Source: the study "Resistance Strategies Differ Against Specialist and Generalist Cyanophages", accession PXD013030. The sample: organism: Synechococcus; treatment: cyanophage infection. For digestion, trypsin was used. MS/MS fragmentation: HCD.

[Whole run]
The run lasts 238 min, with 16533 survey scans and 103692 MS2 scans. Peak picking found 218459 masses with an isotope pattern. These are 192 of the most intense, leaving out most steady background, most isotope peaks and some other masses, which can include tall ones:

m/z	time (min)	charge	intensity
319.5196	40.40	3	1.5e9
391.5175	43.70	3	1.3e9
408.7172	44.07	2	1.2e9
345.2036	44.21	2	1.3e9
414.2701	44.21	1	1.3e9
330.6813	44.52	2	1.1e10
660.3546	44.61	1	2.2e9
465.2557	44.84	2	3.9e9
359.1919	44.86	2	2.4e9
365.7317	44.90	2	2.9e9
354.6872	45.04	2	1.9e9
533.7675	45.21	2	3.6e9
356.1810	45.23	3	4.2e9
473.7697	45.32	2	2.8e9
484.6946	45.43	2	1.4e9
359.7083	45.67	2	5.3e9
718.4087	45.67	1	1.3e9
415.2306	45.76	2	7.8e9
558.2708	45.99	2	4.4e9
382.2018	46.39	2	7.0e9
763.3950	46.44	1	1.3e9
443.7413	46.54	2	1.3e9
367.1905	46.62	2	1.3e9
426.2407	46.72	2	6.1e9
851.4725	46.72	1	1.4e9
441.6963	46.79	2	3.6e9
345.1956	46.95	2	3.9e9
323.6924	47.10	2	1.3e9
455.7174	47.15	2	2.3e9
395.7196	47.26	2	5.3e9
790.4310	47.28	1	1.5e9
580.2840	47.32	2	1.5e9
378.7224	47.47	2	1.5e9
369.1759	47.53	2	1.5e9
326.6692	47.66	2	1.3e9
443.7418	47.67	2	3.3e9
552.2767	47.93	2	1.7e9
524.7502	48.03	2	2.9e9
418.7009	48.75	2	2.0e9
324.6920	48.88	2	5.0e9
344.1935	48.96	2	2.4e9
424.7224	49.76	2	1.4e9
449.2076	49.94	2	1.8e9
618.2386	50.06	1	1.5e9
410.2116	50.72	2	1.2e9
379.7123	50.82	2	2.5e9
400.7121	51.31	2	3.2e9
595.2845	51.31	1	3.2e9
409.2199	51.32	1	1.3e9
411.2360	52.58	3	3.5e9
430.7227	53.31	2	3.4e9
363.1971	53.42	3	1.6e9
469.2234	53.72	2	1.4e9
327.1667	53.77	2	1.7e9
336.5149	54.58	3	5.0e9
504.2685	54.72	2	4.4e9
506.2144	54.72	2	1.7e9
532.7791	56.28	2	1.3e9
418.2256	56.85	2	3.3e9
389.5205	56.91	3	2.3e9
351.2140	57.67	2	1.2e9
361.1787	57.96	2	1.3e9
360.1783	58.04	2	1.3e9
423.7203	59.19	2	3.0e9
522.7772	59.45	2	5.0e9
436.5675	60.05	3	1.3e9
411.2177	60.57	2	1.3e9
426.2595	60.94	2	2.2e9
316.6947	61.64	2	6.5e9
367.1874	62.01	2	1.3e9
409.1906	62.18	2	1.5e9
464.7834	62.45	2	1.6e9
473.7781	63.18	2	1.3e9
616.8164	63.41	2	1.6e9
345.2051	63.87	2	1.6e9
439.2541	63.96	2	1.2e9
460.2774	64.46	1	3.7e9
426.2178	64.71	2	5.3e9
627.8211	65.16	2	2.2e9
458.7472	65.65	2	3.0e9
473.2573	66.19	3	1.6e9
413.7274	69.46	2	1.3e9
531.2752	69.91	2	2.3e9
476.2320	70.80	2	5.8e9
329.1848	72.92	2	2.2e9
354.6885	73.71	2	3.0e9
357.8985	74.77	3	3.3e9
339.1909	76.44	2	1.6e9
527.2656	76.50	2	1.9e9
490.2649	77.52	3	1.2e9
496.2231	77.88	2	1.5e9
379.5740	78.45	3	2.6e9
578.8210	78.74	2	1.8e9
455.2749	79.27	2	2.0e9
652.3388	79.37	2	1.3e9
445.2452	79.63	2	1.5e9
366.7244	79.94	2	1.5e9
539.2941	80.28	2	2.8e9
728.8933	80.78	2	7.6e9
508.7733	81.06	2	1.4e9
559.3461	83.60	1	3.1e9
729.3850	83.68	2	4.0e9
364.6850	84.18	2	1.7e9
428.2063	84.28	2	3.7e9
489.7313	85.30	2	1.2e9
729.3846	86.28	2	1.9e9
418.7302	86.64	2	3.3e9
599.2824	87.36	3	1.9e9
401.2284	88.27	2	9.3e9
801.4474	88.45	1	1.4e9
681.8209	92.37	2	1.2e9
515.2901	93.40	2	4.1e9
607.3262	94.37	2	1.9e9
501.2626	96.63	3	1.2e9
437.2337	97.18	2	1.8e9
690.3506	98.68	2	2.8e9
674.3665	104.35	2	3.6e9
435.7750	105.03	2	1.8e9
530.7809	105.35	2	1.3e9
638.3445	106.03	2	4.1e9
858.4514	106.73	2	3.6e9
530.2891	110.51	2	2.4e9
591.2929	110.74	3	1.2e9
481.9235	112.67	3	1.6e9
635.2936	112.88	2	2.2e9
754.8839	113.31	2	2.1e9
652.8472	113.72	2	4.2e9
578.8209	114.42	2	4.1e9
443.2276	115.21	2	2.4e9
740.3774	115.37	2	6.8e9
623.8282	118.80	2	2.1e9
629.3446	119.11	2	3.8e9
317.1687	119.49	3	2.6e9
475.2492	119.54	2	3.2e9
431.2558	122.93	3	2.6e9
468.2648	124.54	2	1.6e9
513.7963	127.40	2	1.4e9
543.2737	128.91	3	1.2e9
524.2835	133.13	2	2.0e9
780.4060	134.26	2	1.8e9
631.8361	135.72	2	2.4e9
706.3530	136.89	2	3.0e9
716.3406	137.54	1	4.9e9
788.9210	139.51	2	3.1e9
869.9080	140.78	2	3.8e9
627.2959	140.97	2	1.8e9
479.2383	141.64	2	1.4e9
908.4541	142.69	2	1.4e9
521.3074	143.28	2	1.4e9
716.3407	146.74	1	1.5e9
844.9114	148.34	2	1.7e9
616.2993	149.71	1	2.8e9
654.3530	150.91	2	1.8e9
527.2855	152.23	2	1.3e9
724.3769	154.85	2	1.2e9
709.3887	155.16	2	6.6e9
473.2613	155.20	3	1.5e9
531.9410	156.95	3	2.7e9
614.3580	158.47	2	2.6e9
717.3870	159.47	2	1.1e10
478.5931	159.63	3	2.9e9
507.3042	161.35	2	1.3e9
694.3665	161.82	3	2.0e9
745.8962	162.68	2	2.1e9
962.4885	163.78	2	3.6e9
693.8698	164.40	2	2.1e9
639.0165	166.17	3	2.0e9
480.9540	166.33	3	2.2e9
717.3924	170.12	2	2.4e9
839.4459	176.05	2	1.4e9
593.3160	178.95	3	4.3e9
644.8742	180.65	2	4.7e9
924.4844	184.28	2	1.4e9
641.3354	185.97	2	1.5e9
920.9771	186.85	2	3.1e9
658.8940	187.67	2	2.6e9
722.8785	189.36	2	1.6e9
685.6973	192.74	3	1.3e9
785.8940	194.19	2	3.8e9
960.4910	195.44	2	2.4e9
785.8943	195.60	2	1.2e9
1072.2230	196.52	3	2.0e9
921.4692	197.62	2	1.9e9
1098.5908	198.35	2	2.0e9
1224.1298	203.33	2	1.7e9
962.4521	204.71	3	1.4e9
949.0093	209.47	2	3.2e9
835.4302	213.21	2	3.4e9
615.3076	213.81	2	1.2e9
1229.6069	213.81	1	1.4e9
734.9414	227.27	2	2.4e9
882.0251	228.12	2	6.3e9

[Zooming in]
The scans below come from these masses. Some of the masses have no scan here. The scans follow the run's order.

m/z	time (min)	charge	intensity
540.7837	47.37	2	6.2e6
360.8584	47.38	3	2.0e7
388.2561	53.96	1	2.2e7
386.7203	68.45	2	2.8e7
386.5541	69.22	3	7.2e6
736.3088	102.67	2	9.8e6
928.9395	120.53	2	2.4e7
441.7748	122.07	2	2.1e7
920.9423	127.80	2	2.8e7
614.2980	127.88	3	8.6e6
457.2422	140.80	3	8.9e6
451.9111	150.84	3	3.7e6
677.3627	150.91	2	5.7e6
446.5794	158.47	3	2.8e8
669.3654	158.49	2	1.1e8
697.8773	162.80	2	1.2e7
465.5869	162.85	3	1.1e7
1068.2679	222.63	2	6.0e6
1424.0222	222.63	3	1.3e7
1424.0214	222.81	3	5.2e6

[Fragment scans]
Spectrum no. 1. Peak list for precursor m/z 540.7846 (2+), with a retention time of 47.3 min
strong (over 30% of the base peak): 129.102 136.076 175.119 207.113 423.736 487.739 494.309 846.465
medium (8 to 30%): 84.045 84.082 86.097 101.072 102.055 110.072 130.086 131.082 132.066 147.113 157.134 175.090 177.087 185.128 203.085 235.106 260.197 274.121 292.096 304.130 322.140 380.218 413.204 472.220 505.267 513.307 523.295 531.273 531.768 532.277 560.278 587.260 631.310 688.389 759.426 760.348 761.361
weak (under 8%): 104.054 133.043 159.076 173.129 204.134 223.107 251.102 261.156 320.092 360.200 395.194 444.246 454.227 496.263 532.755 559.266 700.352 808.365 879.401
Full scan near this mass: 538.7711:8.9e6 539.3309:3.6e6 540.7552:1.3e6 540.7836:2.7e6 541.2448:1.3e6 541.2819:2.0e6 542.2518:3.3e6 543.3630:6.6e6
Assignments:
147.113  y1
260.197  y2
494.309  y4
688.389  y6
759.426  y7
380.218  y7^2+
846.465  y8
423.736  y8^2+
505.267  y9^2+
235.106  b2
322.140  b3
587.260  b6
129.102  y1-18
130.086  y1-17
496.263  y9-18^2+
304.130  b3-18
207.113  a2
559.266  a6
131.082  int. SA-28
159.076  int. SA
223.107  int. YS-28
251.102  int. YS
84.082  Imm-K-17
86.097  Imm-L/I
110.072  Imm-H
136.076  Imm-Y
Top hit: AYSAGHPHLK
Reliability: confident, 99%
Runners-up: none

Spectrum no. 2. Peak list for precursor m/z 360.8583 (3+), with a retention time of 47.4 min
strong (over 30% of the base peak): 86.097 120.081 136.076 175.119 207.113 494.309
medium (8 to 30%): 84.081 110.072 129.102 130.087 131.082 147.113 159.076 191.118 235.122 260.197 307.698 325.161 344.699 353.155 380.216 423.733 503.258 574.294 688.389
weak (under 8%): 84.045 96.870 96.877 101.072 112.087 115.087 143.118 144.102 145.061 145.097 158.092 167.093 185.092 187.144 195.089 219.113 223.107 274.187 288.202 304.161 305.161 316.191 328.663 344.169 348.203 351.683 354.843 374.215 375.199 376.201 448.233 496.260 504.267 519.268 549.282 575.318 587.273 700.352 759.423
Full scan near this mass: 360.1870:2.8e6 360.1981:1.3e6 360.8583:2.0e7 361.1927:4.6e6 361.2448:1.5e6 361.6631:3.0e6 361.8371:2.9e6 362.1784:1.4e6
Same neutral mass as scan 1, at another charge and at about the same time. The peaks in common include that scan's y1, y2, y4, y6, y7, y7^2+ and y8^2+.
Assignments:
147.113  y1
260.197  y2
494.309  y4
316.191  y5^2+
688.389  y6
344.699  y6^2+
759.423  y7
380.216  y7^2+
423.733  y8^2+
129.102  y1-18
130.087  y1-17
496.260  y9-18^2+
207.113  a2
131.082  int. SA-28
159.076  int. SA
167.093  int. GH-28
195.089  int. GH
348.203  int. PHL
353.155  int. SAGH
84.081  Imm-K-17
86.097  Imm-L/I
110.072  Imm-H
136.076  Imm-Y
Top hit: AYSAGHPHLK
Reliability: confident, 99%
Runners-up: none

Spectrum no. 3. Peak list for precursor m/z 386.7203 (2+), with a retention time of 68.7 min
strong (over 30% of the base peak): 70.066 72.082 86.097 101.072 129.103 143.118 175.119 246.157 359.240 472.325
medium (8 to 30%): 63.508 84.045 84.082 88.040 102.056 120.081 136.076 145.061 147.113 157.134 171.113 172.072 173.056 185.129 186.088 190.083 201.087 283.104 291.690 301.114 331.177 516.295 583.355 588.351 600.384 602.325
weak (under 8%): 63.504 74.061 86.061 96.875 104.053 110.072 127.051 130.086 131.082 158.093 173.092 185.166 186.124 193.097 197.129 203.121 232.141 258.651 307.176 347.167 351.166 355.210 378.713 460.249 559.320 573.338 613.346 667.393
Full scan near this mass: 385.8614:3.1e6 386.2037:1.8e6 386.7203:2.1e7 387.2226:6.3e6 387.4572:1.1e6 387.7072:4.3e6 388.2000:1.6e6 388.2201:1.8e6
Assignments:
175.119  y1
246.157  y2
359.240  y3
472.325  y4
600.384  y5
173.056  b2
301.114  b3
158.093  y1-17
583.355  y5-17
283.104  b3-18
88.040  a1
145.061  a2
157.134  int. LA-28
185.129  int. LA
186.088  int. GQ
84.045  Imm-Q-17
86.097  Imm-L/I
101.072  Imm-Q
Top hit: DGQLLAR
Reliability: confident, 99%
Runners-up: none

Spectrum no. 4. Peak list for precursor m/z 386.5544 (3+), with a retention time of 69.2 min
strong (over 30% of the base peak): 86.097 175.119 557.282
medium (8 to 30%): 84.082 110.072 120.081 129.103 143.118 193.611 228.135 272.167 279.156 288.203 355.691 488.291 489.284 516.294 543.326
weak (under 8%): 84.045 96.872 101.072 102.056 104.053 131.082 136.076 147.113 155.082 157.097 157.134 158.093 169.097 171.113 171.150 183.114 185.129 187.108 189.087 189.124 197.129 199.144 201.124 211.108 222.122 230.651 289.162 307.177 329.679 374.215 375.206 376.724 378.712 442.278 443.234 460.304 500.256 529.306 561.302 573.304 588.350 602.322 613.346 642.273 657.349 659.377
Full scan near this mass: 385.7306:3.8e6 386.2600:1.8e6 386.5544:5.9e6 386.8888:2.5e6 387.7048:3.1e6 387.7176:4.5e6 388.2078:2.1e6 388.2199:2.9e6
Assignments:
175.119  y1
289.162  y2
193.611  y3^2+
443.234  y4
222.122  y4^2+
500.256  y5
557.282  y6
375.206  b3
488.291  b4
158.093  y1-17
228.135  int. LGG
84.082  Imm-K-17
86.097  Imm-L/I
104.053  Imm-M
Top hit: KVM(ox)ILGGGPNR
Reliability: confident, 99%
Runners-up: none

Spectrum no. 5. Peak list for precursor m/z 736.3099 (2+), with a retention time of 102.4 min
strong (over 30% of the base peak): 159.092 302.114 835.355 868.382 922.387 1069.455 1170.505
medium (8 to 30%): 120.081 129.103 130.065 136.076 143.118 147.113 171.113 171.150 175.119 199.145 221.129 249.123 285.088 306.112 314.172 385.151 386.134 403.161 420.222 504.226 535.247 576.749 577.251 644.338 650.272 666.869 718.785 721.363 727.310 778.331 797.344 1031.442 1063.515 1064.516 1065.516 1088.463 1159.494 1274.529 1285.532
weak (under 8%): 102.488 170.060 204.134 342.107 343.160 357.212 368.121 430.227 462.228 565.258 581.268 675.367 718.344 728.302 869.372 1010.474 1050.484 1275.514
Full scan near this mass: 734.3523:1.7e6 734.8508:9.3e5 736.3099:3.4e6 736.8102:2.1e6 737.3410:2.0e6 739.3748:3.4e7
Assignments:
175.119  y1
420.222  y4
535.247  y5
650.272  y6
778.331  y7
835.355  y8
922.387  y9
1069.455  y10
1170.505  y11
1285.532  y12
302.114  b2
403.161  b3
576.749  y11-18^2+
385.151  b3-18
727.310  precursor-18^2+
221.129  int. TF-28
249.123  int. TF
120.081  Imm-F
159.092  Imm-W
577.251  y11-18^2+ iso1
Top hit: WDTFSGQDDGSTR
Reliability: confident, 99%
Runners-up: none
Another precursor seems to contribute: VVDAGYAGYDSAER, 2+, precursor 736.84. Ions: b2 199.145, b3 314.172, y4 462.228, y7 797.344, y8 868.382, y9 1031.442, y10 1088.463, y11 1159.494, y12 1274.529

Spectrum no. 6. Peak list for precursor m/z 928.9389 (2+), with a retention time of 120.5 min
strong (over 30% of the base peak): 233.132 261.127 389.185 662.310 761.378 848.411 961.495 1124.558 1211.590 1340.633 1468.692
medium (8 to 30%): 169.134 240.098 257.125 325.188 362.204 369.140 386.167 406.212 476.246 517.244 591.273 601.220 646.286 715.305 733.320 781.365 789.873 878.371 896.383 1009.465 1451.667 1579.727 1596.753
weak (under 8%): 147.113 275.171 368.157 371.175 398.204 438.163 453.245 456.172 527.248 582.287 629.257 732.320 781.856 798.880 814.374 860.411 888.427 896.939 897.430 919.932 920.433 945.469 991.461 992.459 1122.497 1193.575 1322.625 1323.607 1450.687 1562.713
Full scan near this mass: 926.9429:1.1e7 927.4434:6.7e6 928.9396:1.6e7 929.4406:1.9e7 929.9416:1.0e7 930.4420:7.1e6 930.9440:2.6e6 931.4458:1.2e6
Assignments:
147.113  y1
275.171  y3
362.204  y4
476.246  y5
591.273  y6
662.310  y7
761.378  y8
848.411  y9
961.495  y10
1124.558  y11
1211.590  y12
1340.633  y13
1468.692  y14
1596.753  y15
798.880  y15^2+
261.127  b2
389.185  b3
517.244  b4
646.286  b5
733.320  b6
896.383  b7
1009.465  b8
1193.575  y12-18
1322.625  y13-18
1323.607  y13-17
1450.687  y14-18
1451.667  y14-17
1579.727  y15-17
789.873  y15-18^2+
325.188  b3-64
371.175  b3-18
453.245  b4-64
582.287  b5-64
629.257  b5-17
715.305  b6-18
878.371  b7-18
945.469  b8-64
991.461  b8-18
233.132  a2
896.939  precursor-64^2+
919.932  precursor-18^2+
920.433  precursor-17^2+
257.125  int. QQ
368.157  int. QQE-18
386.167  int. QQE
992.459  b8-18 iso1
Top hit: M(ox)IQQESYLSVADNSGAK
Reliability: confident, 99%
Runners-up: none

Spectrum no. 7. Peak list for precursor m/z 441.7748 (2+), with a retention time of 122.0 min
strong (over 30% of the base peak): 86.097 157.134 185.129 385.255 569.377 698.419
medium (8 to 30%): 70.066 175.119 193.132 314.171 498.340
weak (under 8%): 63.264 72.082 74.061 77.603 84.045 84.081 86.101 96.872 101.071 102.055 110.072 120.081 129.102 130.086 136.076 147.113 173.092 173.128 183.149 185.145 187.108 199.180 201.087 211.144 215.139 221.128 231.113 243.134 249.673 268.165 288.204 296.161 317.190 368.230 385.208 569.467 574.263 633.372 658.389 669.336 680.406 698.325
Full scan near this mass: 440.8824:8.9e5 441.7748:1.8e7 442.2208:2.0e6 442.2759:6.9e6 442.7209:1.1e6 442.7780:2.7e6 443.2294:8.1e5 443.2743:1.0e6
Assignments:
175.119  y1
288.204  y2
385.255  y3
498.340  y4
249.673  y4^2+
569.377  y5
698.419  y6
185.129  b2
314.171  b3
385.208  b4
368.230  y3-17
680.406  y6-18
296.161  b3-18
157.134  a2
173.092  int. EA-28
183.149  int. LP-28
201.087  int. EA
211.144  int. LP
215.139  int. LE-28
243.134  int. LE
70.066  Imm-P
84.045  Imm-E-18
86.097  Imm-L/I
102.055  Imm-E
Top hit: ALEALPLR
Reliability: confident, 99%
Runners-up: none

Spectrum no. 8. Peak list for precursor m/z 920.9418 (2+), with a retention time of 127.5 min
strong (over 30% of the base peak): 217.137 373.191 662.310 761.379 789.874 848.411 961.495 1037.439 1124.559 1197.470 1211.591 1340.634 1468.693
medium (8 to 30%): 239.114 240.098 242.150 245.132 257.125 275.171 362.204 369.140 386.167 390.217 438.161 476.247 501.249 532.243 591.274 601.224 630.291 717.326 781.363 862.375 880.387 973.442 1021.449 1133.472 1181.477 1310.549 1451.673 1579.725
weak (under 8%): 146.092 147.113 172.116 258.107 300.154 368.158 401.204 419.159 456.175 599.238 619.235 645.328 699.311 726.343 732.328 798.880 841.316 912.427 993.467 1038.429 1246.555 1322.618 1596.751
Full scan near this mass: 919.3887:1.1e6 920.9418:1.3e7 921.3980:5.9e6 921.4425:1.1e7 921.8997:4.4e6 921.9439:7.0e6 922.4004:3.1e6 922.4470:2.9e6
Against scan 6, this peptide measures about 15.99 Da lighter. The peaks in common include scan 6's y9, y10, y11, y12, y13, y14, y15 and y15^2+. Shifted by that mass: scan 6's b2 to 245.132, b3 to 373.191, b4 to 501.249, b5 to 630.291, b6 to 717.326.
Assignments:
147.113  y1
275.171  y3
362.204  y4
476.247  y5
591.274  y6
662.310  y7
761.379  y8
848.411  y9
961.495  y10
1124.559  y11
1211.591  y12
1340.634  y13
1468.693  y14
1596.751  y15
798.880  y15^2+
245.132  b2
373.191  b3
501.249  b4
630.291  b5
717.326  b6
880.387  b7
993.467  b8
1322.618  y13-18
1451.673  y14-17
726.343  y14-17^2+
1579.725  y15-17
789.874  y15-18^2+
699.311  b6-18
862.375  b7-18
217.137  a2
912.427  precursor-17^2+
240.098  int. QE-18
242.150  int. IQ
257.125  int. QQ
258.107  int. QE
368.158  int. QQE-18
386.167  int. QQE
Top hit: MIQQESYLSVADNSGAK
Reliability: confident, 99%
Runners-up: none

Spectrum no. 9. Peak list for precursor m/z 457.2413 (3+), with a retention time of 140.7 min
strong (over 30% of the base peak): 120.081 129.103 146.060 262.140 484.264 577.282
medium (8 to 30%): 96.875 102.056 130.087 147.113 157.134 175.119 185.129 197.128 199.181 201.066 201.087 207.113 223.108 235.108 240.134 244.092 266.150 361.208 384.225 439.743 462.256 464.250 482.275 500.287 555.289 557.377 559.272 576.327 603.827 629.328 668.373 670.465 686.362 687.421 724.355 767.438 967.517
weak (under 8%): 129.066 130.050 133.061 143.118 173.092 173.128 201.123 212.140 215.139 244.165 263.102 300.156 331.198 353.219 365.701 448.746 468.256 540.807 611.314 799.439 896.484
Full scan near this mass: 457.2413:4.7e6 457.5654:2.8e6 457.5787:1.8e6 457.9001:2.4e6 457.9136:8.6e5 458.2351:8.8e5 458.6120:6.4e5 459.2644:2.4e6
Assignments:
147.113  y1
244.165  y2
331.198  y3
468.256  y4
555.289  y5
668.373  y6
767.438  y7
384.225  y7^2+
896.484  y8
448.746  y8^2+
967.517  y9
484.264  y9^2+
540.807  y10^2+
576.327  y11^2+
129.103  y1-18
130.087  y1-17
439.743  y8-18^2+
300.156  int. AEV
102.056  Imm-E
Top hit: W(diox)AIAEVLSHSPK
Reliability: fairly confident, 90%
Runners-up: none

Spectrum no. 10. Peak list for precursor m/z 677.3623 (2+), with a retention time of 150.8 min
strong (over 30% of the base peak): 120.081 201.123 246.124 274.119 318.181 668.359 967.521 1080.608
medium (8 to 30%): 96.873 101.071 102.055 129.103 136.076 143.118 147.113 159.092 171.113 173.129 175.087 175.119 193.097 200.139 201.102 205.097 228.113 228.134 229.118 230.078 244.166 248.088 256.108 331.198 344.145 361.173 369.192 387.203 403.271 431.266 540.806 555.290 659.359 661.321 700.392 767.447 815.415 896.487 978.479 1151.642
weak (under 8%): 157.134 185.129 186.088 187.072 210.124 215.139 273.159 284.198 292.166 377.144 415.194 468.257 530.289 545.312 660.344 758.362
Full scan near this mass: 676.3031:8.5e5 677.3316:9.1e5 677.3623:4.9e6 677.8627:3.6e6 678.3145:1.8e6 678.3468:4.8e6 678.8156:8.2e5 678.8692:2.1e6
Compared with scan 9, this peptide measures about 15.99 Da lighter. Shared peaks include scan 9's y2, y3, y4, y5, y7, y8, y9 and y10^2+.
Assignments:
147.113  y1
244.166  y2
331.198  y3
468.257  y4
555.290  y5
767.447  y7
896.487  y8
967.521  y9
1080.608  y10
540.806  y10^2+
1151.642  y11
274.119  b2
387.203  b3
129.103  y1-18
256.108  b2-18
369.192  b3-18
175.087  a1
246.124  a2
668.359  precursor-18^2+
157.134  int. AI-28
173.129  int. LS-28
185.129  int. AI
201.123  int. LS
229.118  int. EV
102.055  Imm-E
159.092  Imm-W
Top hit: W(ox)AIAEVLSHSPK
Reliability: fairly confident, 90%
Runners-up: none

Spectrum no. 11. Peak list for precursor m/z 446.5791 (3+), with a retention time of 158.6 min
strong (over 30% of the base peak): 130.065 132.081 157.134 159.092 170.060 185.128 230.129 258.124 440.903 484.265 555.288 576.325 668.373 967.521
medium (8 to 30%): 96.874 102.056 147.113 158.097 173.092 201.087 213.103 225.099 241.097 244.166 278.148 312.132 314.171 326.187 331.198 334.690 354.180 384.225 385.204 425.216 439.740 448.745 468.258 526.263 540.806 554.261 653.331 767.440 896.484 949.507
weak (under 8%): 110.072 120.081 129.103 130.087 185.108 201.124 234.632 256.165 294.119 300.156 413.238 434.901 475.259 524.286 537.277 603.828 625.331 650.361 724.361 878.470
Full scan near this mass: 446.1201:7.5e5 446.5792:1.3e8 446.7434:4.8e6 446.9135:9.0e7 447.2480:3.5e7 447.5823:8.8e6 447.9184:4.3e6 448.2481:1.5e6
Against scan 10, the neutral mass is about 15.99 Da lighter. Recurring here: that scan's y2, y3, y4, y5, y7, y8, y9 and y10^2+. Shifted by that mass: that scan's b2 to 258.124.
Assignments:
147.113  y1
244.166  y2
331.198  y3
468.258  y4
234.632  y4^2+
555.288  y5
278.148  y5^2+
668.373  y6
334.690  y6^2+
767.440  y7
384.225  y7^2+
896.484  y8
448.745  y8^2+
967.521  y9
484.265  y9^2+
540.806  y10^2+
576.325  y11^2+
258.124  b2
129.103  y1-18
130.087  y1-17
314.171  y3-17
537.277  y5-18
650.361  y6-18
878.470  y8-18
439.740  y8-18^2+
949.507  y9-18
475.259  y9-18^2+
230.129  a2
440.903  precursor-17^3+
157.134  int. AI-28
173.092  int. AE-28
185.128  int. AI
201.087  int. AE
201.124  int. LS
225.099  int. SH
256.165  int. AIA
294.119  int. SHS-18
300.156  int. AEV
312.132  int. SHS
413.238  int. IAEV
425.216  int. LSHS
102.056  Imm-E
110.072  Imm-H
159.092  Imm-W
Top hit: WAIAEVLSHSPK
Reliability: confident, 99%
Runners-up: none

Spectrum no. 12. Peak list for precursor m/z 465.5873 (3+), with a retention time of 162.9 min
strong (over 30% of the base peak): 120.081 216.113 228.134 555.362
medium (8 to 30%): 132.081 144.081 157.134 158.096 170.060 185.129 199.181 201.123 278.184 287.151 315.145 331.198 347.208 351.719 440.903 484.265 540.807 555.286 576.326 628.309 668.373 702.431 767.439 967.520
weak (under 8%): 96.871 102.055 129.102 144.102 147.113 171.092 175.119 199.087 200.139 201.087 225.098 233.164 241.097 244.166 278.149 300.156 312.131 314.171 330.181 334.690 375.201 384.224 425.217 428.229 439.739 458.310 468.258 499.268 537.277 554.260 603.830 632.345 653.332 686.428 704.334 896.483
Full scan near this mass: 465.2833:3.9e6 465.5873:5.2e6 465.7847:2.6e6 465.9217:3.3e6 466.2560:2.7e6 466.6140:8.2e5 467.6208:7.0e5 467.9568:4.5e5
Compared with scan 11, the neutral mass is about 57.02 Da heavier. The peaks in common include scan 11's y6^2+, y7, y7^2+, y8, y9, y9^2+, y10^2+ and y11^2+. Moved by the same mass: that scan's b2 to 315.145.
Assignments:
147.113  y1
244.166  y2
331.198  y3
468.258  y4
555.286  y5
278.149  y5^2+
668.373  y6
334.690  y6^2+
767.439  y7
384.224  y7^2+
896.483  y8
967.520  y9
484.265  y9^2+
540.807  y10^2+
576.326  y11^2+
315.145  b2
428.229  b3
499.268  b4
628.309  b5
129.102  y1-18
314.171  y3-17
537.277  y5-18
439.739  y8-18^2+
216.113  a1
287.151  a2
300.156  int. AEV
312.131  int. SHS
425.217  int. LSHS
102.055  Imm-E
Top hit: (cam)-WAIAEVLSHSPK
Reliability: fairly confident, 90%
Runners-up: none

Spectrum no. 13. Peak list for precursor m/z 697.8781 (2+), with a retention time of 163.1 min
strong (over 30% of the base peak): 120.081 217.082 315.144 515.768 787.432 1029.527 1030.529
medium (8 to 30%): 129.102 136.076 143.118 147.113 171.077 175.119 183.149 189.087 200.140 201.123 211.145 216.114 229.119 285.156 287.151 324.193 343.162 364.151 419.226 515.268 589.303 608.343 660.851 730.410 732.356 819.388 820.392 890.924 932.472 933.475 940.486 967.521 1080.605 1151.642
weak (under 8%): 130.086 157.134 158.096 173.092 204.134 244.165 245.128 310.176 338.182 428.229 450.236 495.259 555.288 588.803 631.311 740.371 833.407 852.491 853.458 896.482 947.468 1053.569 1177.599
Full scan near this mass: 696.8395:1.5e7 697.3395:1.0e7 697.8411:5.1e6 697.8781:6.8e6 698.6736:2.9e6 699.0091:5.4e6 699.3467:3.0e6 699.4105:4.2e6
The same neutral mass as scan 12, in a different charge state and at about the same time. Recurring here: scan 12's b2, b3, y1, y2, y5, y8 and y9.
Assignments:
147.113  y1
244.165  y2
555.288  y5
896.482  y8
967.521  y9
1080.605  y10
1151.642  y11
315.144  b2
428.229  b3
129.102  y1-18
130.086  y1-17
216.114  a1
287.151  a2
Top hit: (cam)-WAIAEVLSHSPK
Reliability: fairly confident, 85%
Runners-up: none

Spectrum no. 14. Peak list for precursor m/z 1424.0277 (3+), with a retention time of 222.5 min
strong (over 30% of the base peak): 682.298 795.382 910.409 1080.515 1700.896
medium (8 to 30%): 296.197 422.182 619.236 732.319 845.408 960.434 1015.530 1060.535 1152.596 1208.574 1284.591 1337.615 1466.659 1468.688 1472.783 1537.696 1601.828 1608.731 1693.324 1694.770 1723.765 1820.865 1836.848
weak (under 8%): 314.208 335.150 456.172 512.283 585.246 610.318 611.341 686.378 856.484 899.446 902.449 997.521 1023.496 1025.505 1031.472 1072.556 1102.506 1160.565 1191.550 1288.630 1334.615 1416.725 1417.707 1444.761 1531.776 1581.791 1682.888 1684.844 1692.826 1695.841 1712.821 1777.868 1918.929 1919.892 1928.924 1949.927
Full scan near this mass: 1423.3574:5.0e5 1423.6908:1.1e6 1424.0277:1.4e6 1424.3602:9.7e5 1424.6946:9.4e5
Assignments:
335.150  y2
422.182  y3
585.246  y4
682.298  y5
795.382  y6
910.409  y7
1023.496  y8
1080.515  y9
1208.574  y10
1337.615  y11
1466.659  y12
1537.696  y13
1608.731  y14
1723.765  y15
1836.848  y16
1949.927  y17
1284.591  y22^2+
314.208  b3
902.449  b9
1015.530  b10
1472.783  b14
1601.828  b15
1700.896  b16
1191.550  y10-17
1919.892  y34-17^2+
296.197  b3-18
611.341  b6-18
997.521  b10-18
1682.888  b16-18
456.172  int. PDDQ
619.236  int. PDDQY
732.319  int. PDDQYI
Top hit: VTLVSESEGLN(deam)KTIEVPDDQYILDAAEEQGIDLPYSC(cam)R with an M+2 precursor
Reliability: fairly confident, 90%
Runners-up: none

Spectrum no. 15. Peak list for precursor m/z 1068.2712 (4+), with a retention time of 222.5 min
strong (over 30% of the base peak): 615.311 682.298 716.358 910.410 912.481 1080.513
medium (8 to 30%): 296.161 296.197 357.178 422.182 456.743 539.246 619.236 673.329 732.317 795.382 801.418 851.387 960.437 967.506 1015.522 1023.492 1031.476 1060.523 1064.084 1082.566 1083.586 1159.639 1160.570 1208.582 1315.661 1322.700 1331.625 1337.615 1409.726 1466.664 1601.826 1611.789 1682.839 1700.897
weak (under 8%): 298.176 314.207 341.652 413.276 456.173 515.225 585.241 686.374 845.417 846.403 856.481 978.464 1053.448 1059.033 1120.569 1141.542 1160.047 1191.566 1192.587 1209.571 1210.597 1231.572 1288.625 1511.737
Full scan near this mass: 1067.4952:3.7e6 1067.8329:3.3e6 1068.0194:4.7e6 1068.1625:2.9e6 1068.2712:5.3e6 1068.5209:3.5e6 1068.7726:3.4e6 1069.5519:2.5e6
Assignments:
422.182  y3
585.241  y4
682.298  y5
341.652  y5^2+
795.382  y6
910.410  y7
1023.492  y8
1080.513  y9
1208.582  y10
1337.615  y11
1466.664  y12
314.207  b3
413.276  b4
845.417  b8
1015.522  b10
1601.826  b15
801.418  b15^2+
1700.897  b16
296.197  b3-18
456.173  int. PDDQ
619.236  int. PDDQY
732.317  int. PDDQYI
Top hit: VTLVSESEGLN(deam)KTIEVPDDQYILDAAEEQGIDLPYSC(cam)R with an M+2 precursor
Reliability: fairly confident, 90%
Runners-up: none

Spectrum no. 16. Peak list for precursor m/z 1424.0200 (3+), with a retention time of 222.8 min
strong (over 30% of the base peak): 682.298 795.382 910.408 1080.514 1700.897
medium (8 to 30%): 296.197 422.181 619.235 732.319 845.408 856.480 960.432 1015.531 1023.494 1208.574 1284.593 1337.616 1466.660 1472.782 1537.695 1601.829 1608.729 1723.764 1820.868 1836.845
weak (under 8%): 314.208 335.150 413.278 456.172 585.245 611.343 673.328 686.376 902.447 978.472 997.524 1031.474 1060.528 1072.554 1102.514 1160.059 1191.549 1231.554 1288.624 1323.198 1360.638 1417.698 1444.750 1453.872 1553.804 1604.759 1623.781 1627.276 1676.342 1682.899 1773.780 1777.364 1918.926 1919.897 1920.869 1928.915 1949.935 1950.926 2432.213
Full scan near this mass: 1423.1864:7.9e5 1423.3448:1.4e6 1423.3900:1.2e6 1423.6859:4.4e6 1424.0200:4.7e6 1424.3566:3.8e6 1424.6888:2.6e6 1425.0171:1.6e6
Assignments:
335.150  y2
422.181  y3
585.245  y4
682.298  y5
795.382  y6
910.408  y7
1023.494  y8
1080.514  y9
1208.574  y10
1337.616  y11
1466.660  y12
1537.695  y13
1608.729  y14
1723.764  y15
1836.845  y16
1949.935  y17
1284.593  y22^2+
1627.276  y28^2+
314.208  b3
413.278  b4
902.447  b9
1015.531  b10
1472.782  b14
1601.829  b15
1700.897  b16
1160.059  b21^2+
2432.213  b22
1191.549  y10-17
296.197  b3-18
611.343  b6-18
997.524  b10-18
1682.899  b16-18
456.172  int. PDDQ
619.235  int. PDDQY
732.319  int. PDDQYI
1950.926  y17 iso1
Top hit: VTLVSESEGLN(deam)KTIEVPDDQYILDAAEEQGIDLPYSC(cam)R with an M+2 precursor
Reliability: fairly confident, 90%
Runners-up: none

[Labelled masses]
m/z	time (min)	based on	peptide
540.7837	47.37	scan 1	AYSAGHPHLK
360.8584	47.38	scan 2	AYSAGHPHLK
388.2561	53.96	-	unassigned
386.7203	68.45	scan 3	DGQLLAR
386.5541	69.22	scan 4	KVM(ox)ILGGGPNR
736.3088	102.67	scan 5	WDTFSGQDDGSTR
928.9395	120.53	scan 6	M(ox)IQQESYLSVADNSGAK
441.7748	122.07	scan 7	ALEALPLR
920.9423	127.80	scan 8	MIQQESYLSVADNSGAK
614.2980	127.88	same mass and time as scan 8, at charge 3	MIQQESYLSVADNSGAK
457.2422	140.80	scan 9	W(diox)AIAEVLSHSPK
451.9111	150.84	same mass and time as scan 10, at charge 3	W(ox)AIAEVLSHSPK
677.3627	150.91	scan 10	W(ox)AIAEVLSHSPK
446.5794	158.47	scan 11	WAIAEVLSHSPK
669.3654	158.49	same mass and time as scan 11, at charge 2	WAIAEVLSHSPK
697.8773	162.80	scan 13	(cam)-WAIAEVLSHSPK
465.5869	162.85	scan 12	(cam)-WAIAEVLSHSPK
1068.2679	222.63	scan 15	VTLVSESEGLN(deam)KTIEVPDDQYILDAAEEQGIDLPYSC(cam)R with an M+2 precursor
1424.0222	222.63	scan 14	VTLVSESEGLN(deam)KTIEVPDDQYILDAAEEQGIDLPYSC(cam)R with an M+2 precursor
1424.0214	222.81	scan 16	VTLVSESEGLN(deam)KTIEVPDDQYILDAAEEQGIDLPYSC(cam)R with an M+2 precursor